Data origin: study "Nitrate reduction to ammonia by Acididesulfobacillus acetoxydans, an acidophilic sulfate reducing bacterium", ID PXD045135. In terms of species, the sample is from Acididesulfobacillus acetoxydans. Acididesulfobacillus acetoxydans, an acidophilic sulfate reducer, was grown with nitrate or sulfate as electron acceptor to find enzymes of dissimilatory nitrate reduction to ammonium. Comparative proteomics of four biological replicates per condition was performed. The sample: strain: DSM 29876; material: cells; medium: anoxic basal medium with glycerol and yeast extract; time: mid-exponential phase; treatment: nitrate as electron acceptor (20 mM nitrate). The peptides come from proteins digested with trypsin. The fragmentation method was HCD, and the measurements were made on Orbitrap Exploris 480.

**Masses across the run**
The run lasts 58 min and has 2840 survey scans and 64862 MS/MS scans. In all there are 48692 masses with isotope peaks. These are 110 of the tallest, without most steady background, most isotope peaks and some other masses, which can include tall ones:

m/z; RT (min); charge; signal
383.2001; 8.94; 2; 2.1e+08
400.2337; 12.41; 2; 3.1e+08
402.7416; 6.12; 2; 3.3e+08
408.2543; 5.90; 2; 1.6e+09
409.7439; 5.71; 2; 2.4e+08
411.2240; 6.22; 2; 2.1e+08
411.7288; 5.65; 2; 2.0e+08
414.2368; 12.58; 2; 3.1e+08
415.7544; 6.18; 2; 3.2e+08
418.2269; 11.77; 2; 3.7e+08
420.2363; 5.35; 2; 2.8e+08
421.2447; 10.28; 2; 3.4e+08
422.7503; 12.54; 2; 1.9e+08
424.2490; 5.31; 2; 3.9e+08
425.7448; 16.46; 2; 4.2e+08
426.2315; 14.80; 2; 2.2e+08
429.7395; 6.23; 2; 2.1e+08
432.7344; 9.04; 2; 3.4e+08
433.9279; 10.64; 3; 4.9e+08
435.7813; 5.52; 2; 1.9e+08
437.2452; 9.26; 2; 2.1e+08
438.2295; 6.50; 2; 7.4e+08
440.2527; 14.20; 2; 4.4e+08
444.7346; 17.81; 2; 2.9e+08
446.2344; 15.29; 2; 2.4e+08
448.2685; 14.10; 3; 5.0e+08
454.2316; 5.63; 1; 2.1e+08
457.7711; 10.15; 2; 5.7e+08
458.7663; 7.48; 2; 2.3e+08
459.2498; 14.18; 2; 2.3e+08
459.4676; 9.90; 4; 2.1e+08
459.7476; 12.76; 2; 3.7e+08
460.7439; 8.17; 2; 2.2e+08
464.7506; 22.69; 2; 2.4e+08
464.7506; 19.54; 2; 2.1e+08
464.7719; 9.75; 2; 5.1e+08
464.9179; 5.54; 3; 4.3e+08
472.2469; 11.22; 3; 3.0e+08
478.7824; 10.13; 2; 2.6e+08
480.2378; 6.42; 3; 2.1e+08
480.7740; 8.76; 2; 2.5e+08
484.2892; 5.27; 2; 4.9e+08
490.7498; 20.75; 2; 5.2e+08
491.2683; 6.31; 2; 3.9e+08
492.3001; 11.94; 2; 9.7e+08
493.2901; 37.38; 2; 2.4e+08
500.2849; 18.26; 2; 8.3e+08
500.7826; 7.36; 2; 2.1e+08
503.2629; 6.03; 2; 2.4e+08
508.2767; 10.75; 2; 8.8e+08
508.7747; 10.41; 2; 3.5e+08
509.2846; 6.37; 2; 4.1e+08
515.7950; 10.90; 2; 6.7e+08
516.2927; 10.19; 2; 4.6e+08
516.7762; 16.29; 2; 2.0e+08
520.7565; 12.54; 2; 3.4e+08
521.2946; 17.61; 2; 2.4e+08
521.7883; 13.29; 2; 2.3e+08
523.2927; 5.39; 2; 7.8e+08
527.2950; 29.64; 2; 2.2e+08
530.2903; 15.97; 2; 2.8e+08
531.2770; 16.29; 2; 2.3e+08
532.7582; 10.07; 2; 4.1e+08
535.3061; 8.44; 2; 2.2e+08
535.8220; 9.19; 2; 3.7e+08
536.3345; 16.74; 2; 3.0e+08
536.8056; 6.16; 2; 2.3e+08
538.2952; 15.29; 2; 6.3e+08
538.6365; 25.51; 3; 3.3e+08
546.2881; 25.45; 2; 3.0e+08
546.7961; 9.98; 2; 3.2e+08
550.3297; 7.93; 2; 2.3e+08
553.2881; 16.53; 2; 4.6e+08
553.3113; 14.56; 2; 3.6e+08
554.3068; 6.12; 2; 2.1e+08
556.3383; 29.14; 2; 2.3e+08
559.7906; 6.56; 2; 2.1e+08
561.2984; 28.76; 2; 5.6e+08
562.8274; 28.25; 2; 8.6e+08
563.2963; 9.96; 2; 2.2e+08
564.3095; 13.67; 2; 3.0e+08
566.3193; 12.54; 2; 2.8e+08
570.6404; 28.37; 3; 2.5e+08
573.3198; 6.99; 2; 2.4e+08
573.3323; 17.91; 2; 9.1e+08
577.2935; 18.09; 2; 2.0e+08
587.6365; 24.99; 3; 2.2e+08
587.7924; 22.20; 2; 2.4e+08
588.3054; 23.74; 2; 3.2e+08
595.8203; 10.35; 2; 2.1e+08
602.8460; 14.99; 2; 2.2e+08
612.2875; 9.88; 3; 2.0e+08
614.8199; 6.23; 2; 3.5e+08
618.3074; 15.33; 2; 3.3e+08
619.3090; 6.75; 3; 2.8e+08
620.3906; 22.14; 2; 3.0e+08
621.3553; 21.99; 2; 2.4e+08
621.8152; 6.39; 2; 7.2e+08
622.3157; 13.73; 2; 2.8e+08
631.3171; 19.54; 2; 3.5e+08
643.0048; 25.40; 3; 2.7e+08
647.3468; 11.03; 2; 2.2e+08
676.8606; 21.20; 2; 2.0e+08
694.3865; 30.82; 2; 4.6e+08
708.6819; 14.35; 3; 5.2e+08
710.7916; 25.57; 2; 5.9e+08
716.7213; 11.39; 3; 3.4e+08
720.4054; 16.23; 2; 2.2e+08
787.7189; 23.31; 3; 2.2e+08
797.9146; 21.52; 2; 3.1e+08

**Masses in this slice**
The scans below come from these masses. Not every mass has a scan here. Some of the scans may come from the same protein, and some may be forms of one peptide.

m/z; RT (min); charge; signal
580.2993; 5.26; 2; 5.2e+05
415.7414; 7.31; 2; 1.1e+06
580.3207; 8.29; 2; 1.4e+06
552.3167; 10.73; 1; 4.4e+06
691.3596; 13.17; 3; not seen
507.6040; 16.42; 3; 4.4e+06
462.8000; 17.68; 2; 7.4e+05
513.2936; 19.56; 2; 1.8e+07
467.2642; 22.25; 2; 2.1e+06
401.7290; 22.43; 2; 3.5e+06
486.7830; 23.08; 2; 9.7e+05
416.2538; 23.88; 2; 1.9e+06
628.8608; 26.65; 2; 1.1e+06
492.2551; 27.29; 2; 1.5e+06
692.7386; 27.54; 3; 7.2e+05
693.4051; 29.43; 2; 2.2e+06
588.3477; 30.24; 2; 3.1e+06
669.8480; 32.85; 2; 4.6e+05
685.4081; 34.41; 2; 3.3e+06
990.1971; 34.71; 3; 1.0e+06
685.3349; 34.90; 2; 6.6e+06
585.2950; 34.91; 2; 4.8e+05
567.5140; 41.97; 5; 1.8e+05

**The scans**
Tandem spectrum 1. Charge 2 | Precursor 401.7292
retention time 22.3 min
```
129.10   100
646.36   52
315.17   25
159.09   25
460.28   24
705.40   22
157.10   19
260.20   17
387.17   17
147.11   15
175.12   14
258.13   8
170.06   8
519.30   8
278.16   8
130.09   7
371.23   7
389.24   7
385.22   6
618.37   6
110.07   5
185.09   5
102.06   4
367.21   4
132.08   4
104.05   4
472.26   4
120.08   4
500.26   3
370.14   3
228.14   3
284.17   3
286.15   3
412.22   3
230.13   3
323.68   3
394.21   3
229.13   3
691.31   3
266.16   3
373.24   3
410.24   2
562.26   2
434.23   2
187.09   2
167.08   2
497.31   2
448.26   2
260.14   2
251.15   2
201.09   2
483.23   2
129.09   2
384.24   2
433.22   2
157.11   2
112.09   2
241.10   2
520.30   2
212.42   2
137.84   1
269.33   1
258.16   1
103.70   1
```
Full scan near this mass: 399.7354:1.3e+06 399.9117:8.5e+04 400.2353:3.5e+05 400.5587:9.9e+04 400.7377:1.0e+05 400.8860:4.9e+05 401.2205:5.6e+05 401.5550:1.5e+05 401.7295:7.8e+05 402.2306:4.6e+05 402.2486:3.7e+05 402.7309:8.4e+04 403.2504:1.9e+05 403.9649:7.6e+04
Call: GVWAELK
Confidence in the match: 99%
From: Protein translocase subunit SecE (secE, A0A8S0XV98)
Explained peaks: {"147.11": "y(1)", "260.20": "y(2)", "389.24": "y(3)", "460.28": "y(4)", "646.36": "y(5)", "323.68": "y(5) 2+", "157.10": "b(2)", "130.09": "y(1)-NH3", "371.23": "y(3)-H2O", "315.17": "y(5)-NH3 2+", "129.10": "a(2)", "201.09": "int AE", "230.13": "int WA-CO", "258.13": "int WA", "387.17": "int WAE", "500.26": "int WAEL", "102.06": "E immonium", "159.09": "W immonium"}

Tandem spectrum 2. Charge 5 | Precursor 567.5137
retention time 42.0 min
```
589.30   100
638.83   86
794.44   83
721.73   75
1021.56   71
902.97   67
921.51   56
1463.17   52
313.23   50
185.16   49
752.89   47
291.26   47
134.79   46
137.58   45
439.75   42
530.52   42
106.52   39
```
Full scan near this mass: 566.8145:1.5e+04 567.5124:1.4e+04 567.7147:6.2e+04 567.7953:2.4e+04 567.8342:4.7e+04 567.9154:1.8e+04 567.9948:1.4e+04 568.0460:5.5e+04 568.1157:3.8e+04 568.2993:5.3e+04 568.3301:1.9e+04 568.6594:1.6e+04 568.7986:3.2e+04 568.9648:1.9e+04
Call: no peptide assigned

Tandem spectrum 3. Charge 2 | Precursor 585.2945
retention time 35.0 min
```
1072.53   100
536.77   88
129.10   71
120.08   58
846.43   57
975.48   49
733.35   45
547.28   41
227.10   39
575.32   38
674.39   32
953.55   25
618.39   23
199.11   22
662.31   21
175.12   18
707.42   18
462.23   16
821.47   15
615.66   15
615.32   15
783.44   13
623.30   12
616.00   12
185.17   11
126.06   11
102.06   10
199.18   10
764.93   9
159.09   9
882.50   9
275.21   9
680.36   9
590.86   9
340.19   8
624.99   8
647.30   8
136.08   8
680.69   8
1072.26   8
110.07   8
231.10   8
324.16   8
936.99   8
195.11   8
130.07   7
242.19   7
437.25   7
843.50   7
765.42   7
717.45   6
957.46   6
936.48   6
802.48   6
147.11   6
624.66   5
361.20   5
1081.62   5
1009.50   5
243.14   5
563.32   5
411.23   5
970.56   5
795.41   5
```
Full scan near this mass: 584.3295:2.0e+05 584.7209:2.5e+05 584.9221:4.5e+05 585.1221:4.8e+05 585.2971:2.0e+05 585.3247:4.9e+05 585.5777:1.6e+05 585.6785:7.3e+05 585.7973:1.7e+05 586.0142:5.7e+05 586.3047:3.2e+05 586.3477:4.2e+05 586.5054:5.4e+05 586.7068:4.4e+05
Call: PPEIADWWR
Confidence in the match: 99%
From: Acetolactate synthase (DEACI_2331, A0A8S0WP40)
Explained peaks: {"175.12": "y(1)", "361.20": "y(2)", "547.28": "y(3)", "662.31": "y(4)", "733.35": "y(5)", "846.43": "y(6)", "975.48": "y(7)", "1072.53": "y(8)", "536.77": "y(8) 2+", "195.11": "b(2)", "324.16": "b(3)", "623.30": "b(6)", "957.46": "y(7)-H2O", "199.11": "int PE-CO", "227.10": "int PE", "243.14": "int EI", "340.19": "int PEI", "411.23": "int PEIA", "102.06": "E immonium", "159.09": "W immonium"}

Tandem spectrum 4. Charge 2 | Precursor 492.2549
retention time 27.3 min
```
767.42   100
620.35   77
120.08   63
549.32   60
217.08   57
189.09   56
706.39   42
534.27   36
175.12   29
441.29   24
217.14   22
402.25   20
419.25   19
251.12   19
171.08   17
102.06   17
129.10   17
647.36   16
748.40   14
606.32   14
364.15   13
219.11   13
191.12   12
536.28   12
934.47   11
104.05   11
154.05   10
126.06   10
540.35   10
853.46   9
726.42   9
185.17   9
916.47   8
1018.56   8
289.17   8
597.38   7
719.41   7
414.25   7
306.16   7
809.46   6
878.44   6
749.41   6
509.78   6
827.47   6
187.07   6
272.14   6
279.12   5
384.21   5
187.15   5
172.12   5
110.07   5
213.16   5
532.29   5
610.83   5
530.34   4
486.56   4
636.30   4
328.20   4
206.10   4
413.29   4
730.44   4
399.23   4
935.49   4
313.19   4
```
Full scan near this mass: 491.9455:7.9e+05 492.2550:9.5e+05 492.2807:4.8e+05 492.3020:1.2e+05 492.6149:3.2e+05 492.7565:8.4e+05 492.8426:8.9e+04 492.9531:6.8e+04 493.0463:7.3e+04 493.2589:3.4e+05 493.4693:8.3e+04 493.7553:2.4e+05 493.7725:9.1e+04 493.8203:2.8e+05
Call: SEFAFLNR
Confidence in the match: 99%
From: Beta-galactosidase/beta-glucuronidase (DEACI_0217, A0A8S0Y4G2)
Explained peaks: {"175.12": "y(1)", "289.17": "y(2)", "402.25": "y(3)", "549.32": "y(4)", "620.35": "y(5)", "767.42": "y(6)", "384.21": "y(6) 2+", "217.08": "b(2)", "364.15": "b(3)", "272.14": "y(2)-NH3", "532.29": "y(4)-NH3", "189.09": "a(2)", "191.12": "int FA-CO", "219.11": "int FA", "102.06": "E immonium", "120.08": "F immonium"}
Probable co-eluting peptide: KAGAIVGETLDLMR, 3+, precursor 491.94. Ions: y(2) 306.16, b(4) 328.20, y(3) 419.25, b(5) 441.29, y(4) 534.27, b(6) 540.35, b(7) 597.38, y(5) 647.36, b(8) 726.42, b(9) 827.47, y(8) 934.47

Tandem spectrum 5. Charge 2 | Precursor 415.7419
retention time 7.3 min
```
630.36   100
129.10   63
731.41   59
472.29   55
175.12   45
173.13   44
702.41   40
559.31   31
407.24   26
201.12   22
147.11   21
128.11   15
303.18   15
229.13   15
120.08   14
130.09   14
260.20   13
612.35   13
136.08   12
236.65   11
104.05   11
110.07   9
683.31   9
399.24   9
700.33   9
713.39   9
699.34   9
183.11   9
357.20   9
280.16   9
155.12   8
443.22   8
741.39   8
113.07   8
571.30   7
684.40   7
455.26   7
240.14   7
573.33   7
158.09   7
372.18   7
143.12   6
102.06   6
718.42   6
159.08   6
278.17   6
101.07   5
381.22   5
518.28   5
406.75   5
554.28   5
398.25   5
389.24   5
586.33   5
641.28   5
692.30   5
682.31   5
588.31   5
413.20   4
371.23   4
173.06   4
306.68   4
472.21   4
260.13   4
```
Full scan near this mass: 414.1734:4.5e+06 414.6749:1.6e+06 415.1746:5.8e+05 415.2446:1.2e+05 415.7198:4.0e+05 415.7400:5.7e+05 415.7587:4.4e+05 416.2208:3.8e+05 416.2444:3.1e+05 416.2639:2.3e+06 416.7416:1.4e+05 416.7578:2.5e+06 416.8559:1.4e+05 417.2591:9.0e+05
Call: VTGTPISR
Confidence in the match: 99%
From: 4TM region of DNA translocase FtsK/SpoIIIE (DEACI_0382, A0A8S0XZI9)
Explained peaks: {"175.12": "y(1)", "472.29": "y(4)", "236.65": "y(4) 2+", "573.33": "y(5)", "630.36": "y(6)", "731.41": "y(7)", "201.12": "b(2)", "158.09": "y(1)-NH3", "455.26": "y(4)-NH3", "278.17": "y(5)-H2O 2+", "612.35": "y(6)-H2O", "306.68": "y(6)-H2O 2+", "713.39": "y(7)-H2O", "357.20": "y(7)-H2O 2+", "183.11": "b(2)-H2O", "240.14": "b(3)-H2O", "173.13": "a(2)", "159.08": "int TG", "260.13": "int TGT"}

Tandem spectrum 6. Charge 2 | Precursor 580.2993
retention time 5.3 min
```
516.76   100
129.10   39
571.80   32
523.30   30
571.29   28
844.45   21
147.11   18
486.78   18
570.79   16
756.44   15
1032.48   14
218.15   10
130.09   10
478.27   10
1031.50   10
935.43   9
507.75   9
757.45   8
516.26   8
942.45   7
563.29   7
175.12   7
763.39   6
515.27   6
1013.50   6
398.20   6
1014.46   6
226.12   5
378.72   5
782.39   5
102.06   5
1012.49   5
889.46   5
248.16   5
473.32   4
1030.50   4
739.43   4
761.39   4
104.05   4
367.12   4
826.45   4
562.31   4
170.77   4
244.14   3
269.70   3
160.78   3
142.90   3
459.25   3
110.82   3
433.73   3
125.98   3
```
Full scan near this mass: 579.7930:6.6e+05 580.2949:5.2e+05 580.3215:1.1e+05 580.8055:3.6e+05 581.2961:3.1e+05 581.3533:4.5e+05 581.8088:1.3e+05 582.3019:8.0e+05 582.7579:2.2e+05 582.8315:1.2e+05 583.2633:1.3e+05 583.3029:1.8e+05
Call: KPGNAQGQMTK
Confidence in the match: 90%
From: Protein translocase subunit SecE (secE, A0A8S0XV98)
Explained peaks: {"147.11": "y(1)", "248.16": "y(2)", "763.39": "y(7)", "1031.50": "y(10)", "516.26": "y(10) 2+", "1013.50": "b(10)", "129.10": "y(1)-H2O", "130.09": "y(1)-NH3", "1014.46": "y(10)-NH3", "507.75": "y(10)-NH3 2+", "226.12": "b(5)-NH3 2+", "571.29": "precursor-H2O 2+", "571.80": "precursor-NH3 2+", "104.05": "M immonium"}

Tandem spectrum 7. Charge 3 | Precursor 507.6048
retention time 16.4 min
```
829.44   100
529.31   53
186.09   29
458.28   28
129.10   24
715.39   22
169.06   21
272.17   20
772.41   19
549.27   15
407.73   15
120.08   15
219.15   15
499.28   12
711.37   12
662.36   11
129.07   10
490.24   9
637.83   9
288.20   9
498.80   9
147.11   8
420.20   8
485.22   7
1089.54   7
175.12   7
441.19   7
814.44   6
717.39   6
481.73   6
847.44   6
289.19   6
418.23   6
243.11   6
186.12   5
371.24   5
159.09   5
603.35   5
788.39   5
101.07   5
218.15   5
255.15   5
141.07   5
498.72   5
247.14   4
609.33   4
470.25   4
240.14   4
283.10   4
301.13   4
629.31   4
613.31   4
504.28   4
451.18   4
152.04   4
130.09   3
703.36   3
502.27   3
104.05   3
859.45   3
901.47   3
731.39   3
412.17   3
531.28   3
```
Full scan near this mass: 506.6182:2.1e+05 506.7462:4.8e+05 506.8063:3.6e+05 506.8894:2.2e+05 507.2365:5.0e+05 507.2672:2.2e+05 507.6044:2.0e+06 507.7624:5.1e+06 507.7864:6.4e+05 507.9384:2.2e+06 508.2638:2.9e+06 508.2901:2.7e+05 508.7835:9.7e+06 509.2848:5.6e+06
Call: VFGKGNAGQIMEAAK
Confidence in the match: 99%
From: Acetolactate synthase (DEACI_2331, A0A8S0WP40)
Explained peaks: {"147.11": "y(1)", "218.15": "y(2)", "289.19": "y(3)", "418.23": "y(4)", "549.27": "y(5)", "662.36": "y(6)", "847.44": "y(8)", "1089.54": "y(11)", "637.83": "y(13) 2+", "711.37": "y(14) 2+", "247.14": "b(2)", "731.39": "b(8)", "859.45": "b(9)", "129.10": "y(1)-H2O", "130.09": "y(1)-NH3", "829.44": "y(8)-H2O", "629.31": "y(13)-NH3 2+", "219.15": "a(2)", "101.07": "Q immonium", "104.05": "M immonium", "120.08": "F immonium"}
Probable co-eluting peptide: GQGGWASVPR, 2+, precursor 507.76. Ions: y(1) 175.12, b(2) 186.09, b(3) 243.11, y(2) 272.17, y(3) 371.24, y(4) 458.28, y(5) 529.31, y(6) 715.39, y(7) 772.41

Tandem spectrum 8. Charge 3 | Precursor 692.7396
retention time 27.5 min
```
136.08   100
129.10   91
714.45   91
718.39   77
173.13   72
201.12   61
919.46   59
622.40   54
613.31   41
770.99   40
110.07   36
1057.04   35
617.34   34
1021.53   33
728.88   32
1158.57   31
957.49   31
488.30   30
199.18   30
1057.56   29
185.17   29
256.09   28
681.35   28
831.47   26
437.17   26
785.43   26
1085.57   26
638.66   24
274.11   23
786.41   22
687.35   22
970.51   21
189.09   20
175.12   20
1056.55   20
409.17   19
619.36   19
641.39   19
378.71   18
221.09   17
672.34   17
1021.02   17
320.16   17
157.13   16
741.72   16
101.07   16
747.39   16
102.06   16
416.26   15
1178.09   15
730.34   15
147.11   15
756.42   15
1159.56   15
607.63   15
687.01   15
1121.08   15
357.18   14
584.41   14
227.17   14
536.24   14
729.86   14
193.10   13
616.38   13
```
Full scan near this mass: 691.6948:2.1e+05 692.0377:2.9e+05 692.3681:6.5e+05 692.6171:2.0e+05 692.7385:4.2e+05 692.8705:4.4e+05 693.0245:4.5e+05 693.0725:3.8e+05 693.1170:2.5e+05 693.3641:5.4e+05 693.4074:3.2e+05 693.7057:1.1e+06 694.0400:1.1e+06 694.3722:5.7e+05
Call: DTGYVLPSPALLHQPIKVK
Confidence in the match: 90%
From: 4TM region of DNA translocase FtsK/SpoIIIE (DEACI_0382, A0A8S0XZI9)
Explained peaks: {"147.11": "y(1)", "584.41": "y(5)", "622.40": "y(11) 2+", "714.45": "y(13) 2+", "770.99": "y(14) 2+", "274.11": "b(3)", "437.17": "b(4)", "536.24": "b(5)", "129.10": "y(1)-H2O", "256.09": "b(3)-H2O", "189.09": "a(2)", "320.16": "int GYV", "101.07": "Q immonium", "110.07": "H immonium", "136.08": "Y immonium"}
Probable co-eluting peptide: KLPQEFIDNYLTEGGARK, 3+, precursor 693.71. Ions: y(6) 617.34, y(7) 718.39, y(8) 831.47, b(9) 1085.57

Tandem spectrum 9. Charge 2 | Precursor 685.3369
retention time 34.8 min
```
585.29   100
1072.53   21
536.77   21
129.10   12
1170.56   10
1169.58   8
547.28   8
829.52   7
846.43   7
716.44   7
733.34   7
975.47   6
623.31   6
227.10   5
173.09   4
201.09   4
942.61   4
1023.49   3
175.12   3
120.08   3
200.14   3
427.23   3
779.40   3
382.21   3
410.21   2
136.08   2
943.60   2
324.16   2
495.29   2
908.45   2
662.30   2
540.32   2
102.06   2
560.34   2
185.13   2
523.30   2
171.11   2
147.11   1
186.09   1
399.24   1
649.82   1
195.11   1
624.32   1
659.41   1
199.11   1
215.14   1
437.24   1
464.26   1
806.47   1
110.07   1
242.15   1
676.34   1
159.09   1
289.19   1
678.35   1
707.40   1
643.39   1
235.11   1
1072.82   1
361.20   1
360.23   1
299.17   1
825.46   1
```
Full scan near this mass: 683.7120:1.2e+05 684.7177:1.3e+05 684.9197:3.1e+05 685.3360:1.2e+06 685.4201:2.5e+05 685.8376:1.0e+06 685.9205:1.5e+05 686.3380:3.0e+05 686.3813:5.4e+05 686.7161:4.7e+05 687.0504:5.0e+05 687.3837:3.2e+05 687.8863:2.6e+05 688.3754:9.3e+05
Compared with scan 3, this peptide measures about 200.08 Da heavier. The two peak together, so the shorter may have broken off the longer in the ion source. The peaks in common include that scan's y(2), y(3), y(4), y(5), y(6), y(7), y(8) and y(8) 2+.
Call: AEPPEIADWWR
Confidence in the match: 99%
From: Acetolactate synthase (DEACI_2331, A0A8S0WP40)
Explained peaks: {"175.12": "y(1)", "361.20": "y(2)", "547.28": "y(3)", "662.30": "y(4)", "733.34": "y(5)", "846.43": "y(6)", "975.47": "y(7)", "1072.53": "y(8)", "536.77": "y(8) 2+", "1169.58": "y(9)", "585.29": "y(9) 2+", "201.09": "b(2)", "173.09": "a(2)", "185.13": "int IA", "195.11": "int PP", "199.11": "int EP-CO", "227.10": "int EP", "324.16": "int EPP", "437.24": "int PPEI", "623.31": "int PPEIAD", "102.06": "E immonium", "159.09": "W immonium"}
Probable co-eluting peptide: LGANAILGVSLAAAK, 2+, precursor 684.92. Ions: y(1) 147.11, b(2) 171.11, b(3) 242.15, y(3) 289.19, y(4) 360.23, b(5) 427.23, b(6) 540.32, y(6) 560.34, y(7) 659.41, y(8) 716.44, y(9) 829.52

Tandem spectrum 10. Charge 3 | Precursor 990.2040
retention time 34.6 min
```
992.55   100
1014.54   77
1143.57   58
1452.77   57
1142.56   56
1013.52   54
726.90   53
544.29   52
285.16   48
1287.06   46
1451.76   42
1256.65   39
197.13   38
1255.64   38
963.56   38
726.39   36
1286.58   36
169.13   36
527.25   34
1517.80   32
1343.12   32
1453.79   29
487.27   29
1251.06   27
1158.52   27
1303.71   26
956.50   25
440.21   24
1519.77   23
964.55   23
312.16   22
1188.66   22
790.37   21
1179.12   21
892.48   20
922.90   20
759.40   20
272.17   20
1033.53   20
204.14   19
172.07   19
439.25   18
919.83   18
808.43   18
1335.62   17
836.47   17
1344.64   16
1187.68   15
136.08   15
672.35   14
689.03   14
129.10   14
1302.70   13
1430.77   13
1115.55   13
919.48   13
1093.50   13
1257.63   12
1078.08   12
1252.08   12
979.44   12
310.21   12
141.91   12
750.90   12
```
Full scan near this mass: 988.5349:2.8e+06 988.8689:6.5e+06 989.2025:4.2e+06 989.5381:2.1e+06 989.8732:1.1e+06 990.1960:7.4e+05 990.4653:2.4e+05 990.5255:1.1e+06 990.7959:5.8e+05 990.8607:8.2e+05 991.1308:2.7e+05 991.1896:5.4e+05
Call: ANPRPLWGVPVDQSPVIEGGNLQGPWGK
Confidence in the match: 90%
From: Beta-galactosidase/beta-glucuronidase (DEACI_0217, A0A8S0Y4G2)
Explained peaks: {"204.14": "y(2)", "487.27": "y(4)", "544.29": "y(5)", "672.35": "y(6)", "956.50": "y(9)", "1013.52": "y(10)", "1142.56": "y(11)", "1255.64": "y(12)", "1451.76": "y(14)", "726.39": "y(14) 2+", "439.25": "b(4)", "892.48": "b(8)", "1187.68": "b(11)", "1302.70": "b(12)", "1430.77": "b(13)", "1517.80": "b(14)", "759.40": "b(14) 2+", "129.10": "y(1)-H2O", "1256.65": "y(24)-H2O 2+", "285.16": "int GNL", "310.21": "int PVI", "312.16": "int PVD", "440.21": "int PVDQ", "726.90": "y(14) 2+ isotope", "1143.57": "y(11) isotope", "1452.77": "y(14) isotope"}

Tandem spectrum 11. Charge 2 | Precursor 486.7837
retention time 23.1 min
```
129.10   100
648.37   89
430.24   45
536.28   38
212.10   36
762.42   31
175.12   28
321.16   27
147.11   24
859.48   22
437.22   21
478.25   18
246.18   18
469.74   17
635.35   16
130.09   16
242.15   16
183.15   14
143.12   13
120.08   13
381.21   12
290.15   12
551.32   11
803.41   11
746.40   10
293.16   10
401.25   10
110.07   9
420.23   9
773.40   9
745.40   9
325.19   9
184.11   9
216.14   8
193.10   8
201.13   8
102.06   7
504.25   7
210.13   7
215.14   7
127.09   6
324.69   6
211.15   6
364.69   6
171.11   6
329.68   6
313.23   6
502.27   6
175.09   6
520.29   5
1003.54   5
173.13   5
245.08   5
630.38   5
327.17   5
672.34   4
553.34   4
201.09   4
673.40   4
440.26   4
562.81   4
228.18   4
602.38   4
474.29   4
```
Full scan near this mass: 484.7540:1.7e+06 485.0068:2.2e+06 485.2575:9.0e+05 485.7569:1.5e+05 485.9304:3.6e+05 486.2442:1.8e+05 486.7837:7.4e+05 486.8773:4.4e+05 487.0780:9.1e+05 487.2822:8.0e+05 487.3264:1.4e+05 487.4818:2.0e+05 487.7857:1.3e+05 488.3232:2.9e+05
Call: LPNPGIFSK
Confidence in the match: 99%
From: Beta-galactosidase/beta-glucuronidase (DEACI_0217, A0A8S0Y4G2)
Explained peaks: {"147.11": "y(1)", "381.21": "y(3)", "551.32": "y(5)", "648.37": "y(6)", "324.69": "y(6) 2+", "762.42": "y(7)", "859.48": "y(8)", "430.24": "y(8) 2+", "211.15": "b(2)", "325.19": "b(3)", "129.10": "y(1)-H2O", "130.09": "y(1)-NH3", "216.14": "y(2)-H2O", "745.40": "y(7)-NH3", "183.15": "a(2)", "502.27": "int PGIFS", "120.08": "F immonium"}

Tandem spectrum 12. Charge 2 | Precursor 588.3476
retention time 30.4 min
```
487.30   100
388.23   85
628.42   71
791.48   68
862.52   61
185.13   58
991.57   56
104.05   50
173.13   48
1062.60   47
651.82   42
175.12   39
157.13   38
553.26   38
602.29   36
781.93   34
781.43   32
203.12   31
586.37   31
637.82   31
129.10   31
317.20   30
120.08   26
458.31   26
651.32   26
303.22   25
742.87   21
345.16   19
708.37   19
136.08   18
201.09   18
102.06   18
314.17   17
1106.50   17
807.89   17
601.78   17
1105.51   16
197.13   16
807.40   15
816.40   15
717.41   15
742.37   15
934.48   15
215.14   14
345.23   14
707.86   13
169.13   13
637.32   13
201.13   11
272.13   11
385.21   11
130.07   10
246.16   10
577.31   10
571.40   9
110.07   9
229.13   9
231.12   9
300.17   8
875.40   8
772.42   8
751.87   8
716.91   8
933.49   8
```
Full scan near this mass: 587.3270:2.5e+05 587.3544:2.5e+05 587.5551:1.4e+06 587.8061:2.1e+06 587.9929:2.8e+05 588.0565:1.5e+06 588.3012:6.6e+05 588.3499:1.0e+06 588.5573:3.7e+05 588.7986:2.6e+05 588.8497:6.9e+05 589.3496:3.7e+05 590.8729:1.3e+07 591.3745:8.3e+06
Call: IAEAYGILGIR
Confidence in the match: 99%
From: Acetolactate synthase (DEACI_2331, A0A8S0WP40)
Explained peaks: {"175.12": "y(1)", "345.23": "y(3)", "458.31": "y(4)", "571.40": "y(5)", "628.42": "y(6)", "791.48": "y(7)", "862.52": "y(8)", "991.57": "y(9)", "1062.60": "y(10)", "185.13": "b(2)", "314.17": "b(3)", "385.21": "b(4)", "157.13": "a(2)", "272.13": "int AEA", "102.06": "E immonium", "136.08": "Y immonium"}
Probable co-eluting peptide: MVNIAMHGHNPVLSEMVVAAAR, 4+, precursor 587.55. Ions: b(2) 231.12, y(2) 246.16, y(3) 317.20, b(3) 345.16, y(4) 388.23, y(5) 487.30, y(6) 586.37, y(7) 717.41, y(9) 933.49, b(10) 1105.51

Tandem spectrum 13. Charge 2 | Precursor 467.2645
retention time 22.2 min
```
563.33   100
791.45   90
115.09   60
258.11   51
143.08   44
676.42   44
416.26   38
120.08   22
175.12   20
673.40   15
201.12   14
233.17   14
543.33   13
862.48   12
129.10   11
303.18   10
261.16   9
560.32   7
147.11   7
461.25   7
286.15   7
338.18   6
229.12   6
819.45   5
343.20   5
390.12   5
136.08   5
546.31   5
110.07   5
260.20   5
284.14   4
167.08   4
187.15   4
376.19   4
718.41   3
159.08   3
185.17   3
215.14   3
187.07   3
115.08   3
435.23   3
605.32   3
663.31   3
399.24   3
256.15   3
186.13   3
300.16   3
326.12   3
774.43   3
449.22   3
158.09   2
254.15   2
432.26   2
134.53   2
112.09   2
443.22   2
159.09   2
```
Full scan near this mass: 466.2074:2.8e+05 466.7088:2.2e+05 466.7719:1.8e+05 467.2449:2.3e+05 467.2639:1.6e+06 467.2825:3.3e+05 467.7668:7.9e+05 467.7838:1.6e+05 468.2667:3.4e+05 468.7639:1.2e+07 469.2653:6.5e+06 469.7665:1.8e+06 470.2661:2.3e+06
Call: AADLFLQR
Confidence in the match: 99%
From: 4-diphosphocytidyl-2-C-methyl-D-erythritol kinase (ispE, A0A8S0XUZ6)
Explained peaks: {"175.12": "y(1)", "303.18": "y(2)", "416.26": "y(3)", "563.33": "y(4)", "676.42": "y(5)", "791.45": "y(6)", "862.48": "y(7)", "143.08": "b(2)", "258.11": "b(3)", "158.09": "y(1)-NH3", "286.15": "y(2)-NH3", "546.31": "y(4)-NH3", "115.09": "a(2)", "159.08": "int AD-CO", "187.07": "int AD", "201.12": "int DL-CO", "229.12": "int DL", "233.17": "int LF-CO", "261.16": "int LF", "300.16": "int ADL", "376.19": "int DLF", "112.09": "R-NH3 immonium", "120.08": "F immonium"}

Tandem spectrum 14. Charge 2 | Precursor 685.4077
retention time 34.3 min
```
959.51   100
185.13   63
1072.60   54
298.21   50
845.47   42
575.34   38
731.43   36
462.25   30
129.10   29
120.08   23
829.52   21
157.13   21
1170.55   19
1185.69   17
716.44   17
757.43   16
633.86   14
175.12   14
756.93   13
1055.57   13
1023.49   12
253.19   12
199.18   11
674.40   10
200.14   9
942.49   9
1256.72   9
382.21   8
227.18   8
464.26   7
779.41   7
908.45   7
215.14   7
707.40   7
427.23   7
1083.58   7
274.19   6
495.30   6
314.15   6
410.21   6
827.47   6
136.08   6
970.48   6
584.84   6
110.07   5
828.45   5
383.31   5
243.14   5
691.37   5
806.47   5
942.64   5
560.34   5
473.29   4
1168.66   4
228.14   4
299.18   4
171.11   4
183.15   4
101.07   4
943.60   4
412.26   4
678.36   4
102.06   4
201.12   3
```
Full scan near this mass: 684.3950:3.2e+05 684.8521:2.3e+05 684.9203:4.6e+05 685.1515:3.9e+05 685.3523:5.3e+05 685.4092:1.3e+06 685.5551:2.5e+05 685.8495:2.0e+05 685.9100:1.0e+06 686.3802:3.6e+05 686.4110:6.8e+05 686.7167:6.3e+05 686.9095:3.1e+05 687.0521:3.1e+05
Call: IALLNNGVLGMVR
Confidence in the match: 99%
From: Acetolactate synthase (DEACI_2331, A0A8S0WP40)
Explained peaks: {"175.12": "y(1)", "274.19": "y(2)", "462.25": "y(4)", "575.34": "y(5)", "674.40": "y(6)", "731.43": "y(7)", "845.47": "y(8)", "959.51": "y(9)", "1072.60": "y(10)", "1185.69": "y(11)", "1256.72": "y(12)", "185.13": "b(2)", "298.21": "b(3)", "828.45": "y(8)-NH3", "942.49": "y(9)-NH3", "1055.57": "y(10)-NH3", "1168.66": "y(11)-NH3", "584.84": "y(11)-NH3 2+", "157.13": "a(2)", "171.11": "int LG", "199.18": "int LL-CO", "227.18": "int LL", "228.14": "int LN", "412.26": "int ALLN"}
Probable co-eluting peptide: AKFDETVDAAFR, 2+, precursor 685.35. Ions: b(2) 200.14, y(4) 464.26, y(6) 678.36, y(7) 779.41, y(8) 908.45, y(10) 1170.55

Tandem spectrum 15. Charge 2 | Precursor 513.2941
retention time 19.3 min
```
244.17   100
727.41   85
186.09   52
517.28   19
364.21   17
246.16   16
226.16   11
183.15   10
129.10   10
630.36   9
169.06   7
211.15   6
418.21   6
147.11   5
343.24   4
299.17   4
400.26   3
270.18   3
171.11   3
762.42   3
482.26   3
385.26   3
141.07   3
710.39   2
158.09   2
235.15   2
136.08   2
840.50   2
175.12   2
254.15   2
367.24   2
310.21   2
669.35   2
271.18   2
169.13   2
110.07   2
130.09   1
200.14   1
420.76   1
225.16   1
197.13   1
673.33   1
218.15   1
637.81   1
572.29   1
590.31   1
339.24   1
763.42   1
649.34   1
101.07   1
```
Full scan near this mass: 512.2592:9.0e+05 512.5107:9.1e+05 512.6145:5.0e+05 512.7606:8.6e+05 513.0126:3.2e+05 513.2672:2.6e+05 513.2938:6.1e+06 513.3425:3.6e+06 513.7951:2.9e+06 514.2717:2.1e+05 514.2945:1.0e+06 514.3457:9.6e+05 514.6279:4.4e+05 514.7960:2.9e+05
Call: ANIPIVGDAR
Confidence in the match: 99%
From: Acetolactate synthase (DEACI_2331, A0A8S0WP40)
Explained peaks: {"175.12": "y(1)", "246.16": "y(2)", "418.21": "y(4)", "517.28": "y(5)", "630.36": "y(6)", "727.41": "y(7)", "364.21": "y(7) 2+", "840.50": "y(8)", "420.76": "y(8) 2+", "186.09": "b(2)", "299.17": "b(3)", "710.39": "y(7)-NH3", "169.06": "b(2)-NH3", "762.42": "b(8)-H2O", "158.09": "a(2)", "271.18": "a(3)", "183.15": "int IP-CO", "211.15": "int IP", "270.18": "int IVG", "310.21": "int PIV", "367.24": "int PIVG", "482.26": "int PIVGD"}

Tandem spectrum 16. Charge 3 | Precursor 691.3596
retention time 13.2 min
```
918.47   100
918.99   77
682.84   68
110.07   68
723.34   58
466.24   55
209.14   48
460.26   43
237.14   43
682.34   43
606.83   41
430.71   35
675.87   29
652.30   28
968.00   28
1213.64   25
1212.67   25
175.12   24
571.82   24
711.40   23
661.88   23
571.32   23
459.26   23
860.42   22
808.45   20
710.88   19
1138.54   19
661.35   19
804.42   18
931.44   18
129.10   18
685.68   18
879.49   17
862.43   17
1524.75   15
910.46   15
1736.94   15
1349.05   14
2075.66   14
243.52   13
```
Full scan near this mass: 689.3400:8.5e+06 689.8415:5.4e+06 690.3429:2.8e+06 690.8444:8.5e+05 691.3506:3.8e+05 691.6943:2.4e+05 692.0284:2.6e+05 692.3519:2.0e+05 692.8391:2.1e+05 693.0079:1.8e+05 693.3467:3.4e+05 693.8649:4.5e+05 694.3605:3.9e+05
Call: HVLVRHEQAAAHAADGYAR
Confidence in the match: 90%
From: Acetolactate synthase (DEACI_2331, A0A8S0WP40)
Explained peaks: {"175.12": "y(1)", "466.24": "y(4)", "652.30": "y(6)", "723.34": "y(7)", "860.42": "y(8)", "430.71": "y(8) 2+", "931.44": "y(9)", "918.47": "y(17) 2+", "968.00": "y(18) 2+", "237.14": "b(2)", "571.32": "b(10) 2+", "1212.67": "b(11)", "606.83": "b(11) 2+", "710.88": "b(13) 2+", "209.14": "a(2)", "685.68": "precursor-NH3 3+", "110.07": "H immonium", "571.82": "b(10) 2+ isotope"}

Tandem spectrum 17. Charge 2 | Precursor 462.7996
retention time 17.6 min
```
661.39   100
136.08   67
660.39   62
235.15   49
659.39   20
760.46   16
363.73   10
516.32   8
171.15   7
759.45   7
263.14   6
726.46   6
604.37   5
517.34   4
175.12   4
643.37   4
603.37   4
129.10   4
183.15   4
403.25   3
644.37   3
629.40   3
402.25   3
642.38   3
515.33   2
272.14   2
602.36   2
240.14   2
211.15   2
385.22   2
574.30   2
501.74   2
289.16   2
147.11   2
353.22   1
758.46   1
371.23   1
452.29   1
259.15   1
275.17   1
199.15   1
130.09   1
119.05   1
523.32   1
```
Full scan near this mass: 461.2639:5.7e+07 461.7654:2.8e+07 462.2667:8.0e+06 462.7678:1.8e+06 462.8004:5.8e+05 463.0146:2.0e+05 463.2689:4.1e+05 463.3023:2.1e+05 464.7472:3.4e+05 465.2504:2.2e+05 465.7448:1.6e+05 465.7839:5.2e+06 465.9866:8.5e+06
Call: VVPLAAVAGK
Confidence in the match: 90%
From: Beta-galactosidase/beta-glucuronidase (DEACI_0217, A0A8S0Y4G2)
Explained peaks: {"147.11": "y(1)", "275.17": "y(3)", "516.32": "y(6)", "629.40": "y(7)", "726.46": "y(8)", "363.73": "y(8) 2+", "199.15": "b(2)", "129.10": "y(1)-H2O", "130.09": "y(1)-NH3", "171.15": "a(2)"}
Probable co-eluting peptide: YVGSLLNR, 2+, precursor 461.26. Ions: y(1) 175.12, b(2) 263.14, y(2) 289.16, y(3) 402.25, y(4) 515.33, y(5) 602.36, y(6) 659.39, y(7) 758.46

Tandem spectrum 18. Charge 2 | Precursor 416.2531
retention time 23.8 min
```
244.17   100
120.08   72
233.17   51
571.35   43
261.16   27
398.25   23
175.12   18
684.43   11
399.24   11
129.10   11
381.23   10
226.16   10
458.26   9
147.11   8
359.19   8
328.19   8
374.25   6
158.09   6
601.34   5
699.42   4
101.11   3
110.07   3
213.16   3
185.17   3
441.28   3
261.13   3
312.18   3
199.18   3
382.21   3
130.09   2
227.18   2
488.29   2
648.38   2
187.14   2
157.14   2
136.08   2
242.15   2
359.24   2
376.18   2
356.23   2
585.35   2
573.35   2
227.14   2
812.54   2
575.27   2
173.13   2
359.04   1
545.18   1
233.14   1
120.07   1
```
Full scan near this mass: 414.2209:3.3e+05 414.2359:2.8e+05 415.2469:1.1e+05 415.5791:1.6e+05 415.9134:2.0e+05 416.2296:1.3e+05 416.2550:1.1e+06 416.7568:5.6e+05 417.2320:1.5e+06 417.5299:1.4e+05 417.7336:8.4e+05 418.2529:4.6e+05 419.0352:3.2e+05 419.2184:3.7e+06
Call: FLLVDPK
Confidence in the match: 99%
From: 4TM region of DNA translocase FtsK/SpoIIIE (DEACI_0382, A0A8S0XZI9)
Explained peaks: {"147.11": "y(1)", "244.17": "y(2)", "359.19": "y(3)", "458.26": "y(4)", "571.35": "y(5)", "684.43": "y(6)", "261.16": "b(2)", "374.25": "b(3)", "129.10": "y(1)-H2O", "130.09": "y(1)-NH3", "226.16": "y(2)-H2O", "227.14": "y(2)-NH3", "356.23": "b(3)-H2O", "233.17": "a(2)", "185.17": "int LV-CO", "199.18": "int LL-CO", "213.16": "int LV", "227.18": "int LL", "328.19": "int LVD", "441.28": "int LLVD", "101.11": "K immonium", "120.08": "F immonium"}

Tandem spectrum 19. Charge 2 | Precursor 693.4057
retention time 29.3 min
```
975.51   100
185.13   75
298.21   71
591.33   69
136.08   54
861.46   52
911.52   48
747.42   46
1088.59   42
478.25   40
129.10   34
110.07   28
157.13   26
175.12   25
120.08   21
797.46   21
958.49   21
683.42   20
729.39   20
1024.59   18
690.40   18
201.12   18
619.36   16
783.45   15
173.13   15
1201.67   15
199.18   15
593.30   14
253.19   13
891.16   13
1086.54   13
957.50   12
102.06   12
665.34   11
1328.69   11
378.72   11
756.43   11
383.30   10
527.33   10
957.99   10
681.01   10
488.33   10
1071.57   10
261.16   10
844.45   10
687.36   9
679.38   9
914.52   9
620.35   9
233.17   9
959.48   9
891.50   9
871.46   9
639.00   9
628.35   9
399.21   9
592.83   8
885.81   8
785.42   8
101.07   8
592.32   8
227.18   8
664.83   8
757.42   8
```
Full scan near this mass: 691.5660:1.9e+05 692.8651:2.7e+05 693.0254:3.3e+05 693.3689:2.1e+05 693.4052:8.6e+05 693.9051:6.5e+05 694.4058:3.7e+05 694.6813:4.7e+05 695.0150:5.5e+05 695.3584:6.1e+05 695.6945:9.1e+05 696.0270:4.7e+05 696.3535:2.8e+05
Compared with scan 14, this peptide measures about 16.00 Da heavier. Shared peaks include that scan's b(2), b(3) and y(1). Moved by the same mass: that scan's y(4) to 478.25, y(5) to 591.33, y(6) to 690.40, y(7) to 747.42, y(8) to 861.46.
Call: IALLNNGVLGM[Oxidation]VR
Confidence in the match: 99%
From: Acetolactate synthase (DEACI_2331, A0A8S0WP40)
Explained peaks: {"175.12": "y(1)", "478.25": "y(4)", "591.33": "y(5)", "690.40": "y(6)", "747.42": "y(7)", "861.46": "y(8)", "975.51": "y(9)", "1088.59": "y(10)", "1201.67": "y(11)", "185.13": "b(2)", "298.21": "b(3)", "527.33": "y(5)-CH4SO", "683.42": "y(7)-CH4SO", "797.46": "y(8)-CH4SO", "958.49": "y(9)-NH3", "1024.59": "y(10)-CH4SO", "1071.57": "y(10)-NH3", "592.83": "y(11)-NH3 2+", "628.35": "y(12)-NH3 2+", "679.38": "b(7)-NH3", "157.13": "a(2)", "199.18": "int LL-CO", "227.18": "int LL"}

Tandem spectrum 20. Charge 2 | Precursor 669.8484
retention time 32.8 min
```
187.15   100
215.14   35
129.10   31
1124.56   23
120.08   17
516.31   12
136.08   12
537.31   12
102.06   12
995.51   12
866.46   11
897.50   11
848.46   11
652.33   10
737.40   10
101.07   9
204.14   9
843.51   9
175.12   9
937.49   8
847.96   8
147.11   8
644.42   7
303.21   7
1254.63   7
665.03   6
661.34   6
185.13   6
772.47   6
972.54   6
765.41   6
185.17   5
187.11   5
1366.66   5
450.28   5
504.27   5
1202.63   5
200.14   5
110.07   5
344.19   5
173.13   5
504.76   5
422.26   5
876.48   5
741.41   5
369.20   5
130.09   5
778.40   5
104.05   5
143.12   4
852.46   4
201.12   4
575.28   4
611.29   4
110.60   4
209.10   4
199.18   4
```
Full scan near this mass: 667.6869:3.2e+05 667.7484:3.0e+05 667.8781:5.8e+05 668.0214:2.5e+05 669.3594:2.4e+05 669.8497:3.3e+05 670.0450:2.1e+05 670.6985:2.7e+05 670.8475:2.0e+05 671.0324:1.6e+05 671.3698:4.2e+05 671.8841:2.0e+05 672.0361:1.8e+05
Call: TLEETLDSFGVK
Confidence in the match: 99%
From: 4TM region of DNA translocase FtsK/SpoIIIE (DEACI_0382, A0A8S0XZI9)
Explained peaks: {"147.11": "y(1)", "303.21": "y(3)", "450.28": "y(4)", "537.31": "y(5)", "652.33": "y(6)", "765.41": "y(7)", "866.46": "y(8)", "995.51": "y(9)", "1124.56": "y(10)", "215.14": "b(2)", "344.19": "b(3)", "129.10": "y(1)-H2O", "130.09": "y(1)-NH3", "848.46": "y(8)-H2O", "187.15": "a(2)", "661.34": "precursor-NH3 2+", "102.06": "E immonium", "120.08": "F immonium"}

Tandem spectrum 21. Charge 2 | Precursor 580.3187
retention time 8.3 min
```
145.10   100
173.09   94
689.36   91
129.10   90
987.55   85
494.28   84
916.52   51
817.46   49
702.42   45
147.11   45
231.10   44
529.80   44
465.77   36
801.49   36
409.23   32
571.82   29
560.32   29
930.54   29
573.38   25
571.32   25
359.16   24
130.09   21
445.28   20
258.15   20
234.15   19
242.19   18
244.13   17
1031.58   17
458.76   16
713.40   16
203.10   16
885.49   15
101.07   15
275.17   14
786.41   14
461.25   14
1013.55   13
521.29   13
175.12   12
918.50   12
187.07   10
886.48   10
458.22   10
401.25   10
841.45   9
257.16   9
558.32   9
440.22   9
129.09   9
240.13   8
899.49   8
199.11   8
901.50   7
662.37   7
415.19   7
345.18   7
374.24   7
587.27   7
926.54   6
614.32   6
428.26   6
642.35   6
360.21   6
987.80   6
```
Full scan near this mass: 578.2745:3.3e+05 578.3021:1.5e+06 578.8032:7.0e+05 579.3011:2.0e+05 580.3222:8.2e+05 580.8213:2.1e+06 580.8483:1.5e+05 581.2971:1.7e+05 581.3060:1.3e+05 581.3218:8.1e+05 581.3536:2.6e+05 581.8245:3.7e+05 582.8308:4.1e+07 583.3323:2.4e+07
Call: TAADVEKAVQK
Confidence in the match: 90%
From: Acetolactate synthase (DEACI_2331, A0A8S0WP40)
Explained peaks: {"147.11": "y(1)", "275.17": "y(2)", "374.24": "y(3)", "445.28": "y(4)", "573.38": "y(5)", "702.42": "y(6)", "801.49": "y(7)", "401.25": "y(7) 2+", "916.52": "y(8)", "458.76": "y(8) 2+", "987.55": "y(9)", "494.28": "y(9) 2+", "529.80": "y(10) 2+", "173.09": "b(2)", "244.13": "b(3)", "359.16": "b(4)", "458.22": "b(5)", "587.27": "b(6)", "786.41": "b(8)", "129.10": "y(1)-H2O", "130.09": "y(1)-NH3", "257.16": "y(2)-H2O", "258.15": "y(2)-NH3", "428.26": "y(4)-NH3", "899.49": "y(8)-NH3", "521.29": "y(10)-NH3 2+", "440.22": "b(5)-H2O", "145.10": "a(2)", "571.32": "precursor-H2O 2+", "187.07": "int AD", "415.19": "int ADVE", "101.07": "Q immonium"}
Probable co-eluting peptide: TELKEVTGQR, 2+, precursor 580.82. Ions: y(1) 175.12, b(2) 231.10, y(4) 461.25, y(5) 560.32, y(6) 689.36, y(7) 817.46, y(8) 930.54

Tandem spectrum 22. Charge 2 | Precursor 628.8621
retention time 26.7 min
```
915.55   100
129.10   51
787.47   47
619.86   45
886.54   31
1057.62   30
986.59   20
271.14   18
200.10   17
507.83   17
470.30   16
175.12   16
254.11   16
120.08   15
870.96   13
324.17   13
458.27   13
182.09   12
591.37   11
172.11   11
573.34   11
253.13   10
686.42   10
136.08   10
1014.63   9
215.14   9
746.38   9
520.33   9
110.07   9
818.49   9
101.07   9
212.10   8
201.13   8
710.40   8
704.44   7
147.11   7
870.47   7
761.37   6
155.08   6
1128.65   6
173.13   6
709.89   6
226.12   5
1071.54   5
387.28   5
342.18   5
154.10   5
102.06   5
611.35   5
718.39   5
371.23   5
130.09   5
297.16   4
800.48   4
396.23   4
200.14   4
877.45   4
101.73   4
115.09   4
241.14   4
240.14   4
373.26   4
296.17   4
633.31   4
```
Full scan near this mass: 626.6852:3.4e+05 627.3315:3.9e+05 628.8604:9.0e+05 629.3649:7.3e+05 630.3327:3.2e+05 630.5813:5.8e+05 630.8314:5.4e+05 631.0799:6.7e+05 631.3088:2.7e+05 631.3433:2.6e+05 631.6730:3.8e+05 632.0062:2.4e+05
Call: QAAAPNLAFVVR
Confidence in the match: 99%
From: Beta-galactosidase/beta-glucuronidase (DEACI_0217, A0A8S0Y4G2)
Explained peaks: {"175.12": "y(1)", "373.26": "y(3)", "520.33": "y(4)", "591.37": "y(5)", "704.44": "y(6)", "818.49": "y(7)", "915.55": "y(8)", "458.27": "y(8) 2+", "986.59": "y(9)", "1057.62": "y(10)", "1128.65": "y(11)", "200.10": "b(2)", "271.14": "b(3)", "342.18": "b(4)", "182.09": "b(2)-H2O", "253.13": "b(3)-H2O", "254.11": "b(3)-NH3", "324.17": "b(4)-H2O", "101.07": "a(1)", "172.11": "a(2)", "619.86": "precursor-H2O 2+", "212.10": "int PN", "240.14": "int AAP", "396.23": "int APNL", "120.08": "F immonium"}

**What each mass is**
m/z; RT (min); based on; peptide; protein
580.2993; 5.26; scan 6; KPGNAQGQMTK; secE
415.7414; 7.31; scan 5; VTGTPISR; 4TM region of DNA translocase FtsK/SpoIIIE (A0A8S0XZI9)
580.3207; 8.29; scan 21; TAADVEKAVQK; Acetolactate synthase (A0A8S0WP40)
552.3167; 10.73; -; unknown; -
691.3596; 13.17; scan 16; HVLVRHEQAAAHAADGYAR; Acetolactate synthase (A0A8S0WP40)
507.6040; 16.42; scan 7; VFGKGNAGQIMEAAK; Acetolactate synthase (A0A8S0WP40)
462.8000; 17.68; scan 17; VVPLAAVAGK; Beta-galactosidase/beta-glucuronidase (A0A8S0Y4G2)
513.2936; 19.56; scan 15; ANIPIVGDAR; Acetolactate synthase (A0A8S0WP40)
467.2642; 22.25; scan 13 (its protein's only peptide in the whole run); AADLFLQR; ispE (rests on one peptide)
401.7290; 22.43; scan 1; GVWAELK; secE
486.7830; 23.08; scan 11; LPNPGIFSK; Beta-galactosidase/beta-glucuronidase (A0A8S0Y4G2)
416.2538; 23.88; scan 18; FLLVDPK; 4TM region of DNA translocase FtsK/SpoIIIE (A0A8S0XZI9)
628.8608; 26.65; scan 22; QAAAPNLAFVVR; Beta-galactosidase/beta-glucuronidase (A0A8S0Y4G2)
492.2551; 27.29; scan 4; SEFAFLNR; Beta-galactosidase/beta-glucuronidase (A0A8S0Y4G2)
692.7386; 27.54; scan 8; DTGYVLPSPALLHQPIKVK; 4TM region of DNA translocase FtsK/SpoIIIE (A0A8S0XZI9)
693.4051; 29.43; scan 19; IALLNNGVLGM[Oxidation]VR; Acetolactate synthase (A0A8S0WP40)
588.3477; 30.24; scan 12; IAEAYGILGIR; Acetolactate synthase (A0A8S0WP40)
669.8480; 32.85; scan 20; TLEETLDSFGVK; 4TM region of DNA translocase FtsK/SpoIIIE (A0A8S0XZI9)
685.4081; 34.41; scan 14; IALLNNGVLGMVR; Acetolactate synthase (A0A8S0WP40)
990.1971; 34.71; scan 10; ANPRPLWGVPVDQSPVIEGGNLQGPWGK; Beta-galactosidase/beta-glucuronidase (A0A8S0Y4G2)
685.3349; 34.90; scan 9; AEPPEIADWWR; Acetolactate synthase (A0A8S0WP40)
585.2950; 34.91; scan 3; PPEIADWWR; Acetolactate synthase (A0A8S0WP40)
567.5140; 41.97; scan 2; unknown; -

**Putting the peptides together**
- Scans 1 and 6: 2 peptides of Protein translocase subunit SecE (secE, A0A8S0XV98). These scans cover residues 6-16 and 23-29 of its 73 residues.
- Scans 3, 7, 9, 12, 14, 15, 16, 19 and 21: 8 peptides of Acetolactate synthase (DEACI_2331, A0A8S0WP40). These scans cover residues 58-76, 197-211, 327-336, 346-356, 472-484, 509-519 and 522-532 of its 568 residues.
- Scans 4, 10, 11, 17 and 22: 5 peptides of Beta-galactosidase/beta-glucuronidase (DEACI_0217, A0A8S0Y4G2). These scans cover residues 73-80, 394-402 and 435-484 of its 724 residues.
- Scans 5, 8, 18 and 20: 4 peptides of 4TM region of DNA translocase FtsK/SpoIIIE (DEACI_0382, A0A8S0XZI9). These scans cover residues 301-308, 313-331, 345-356 and 497-503 of its 802 residues.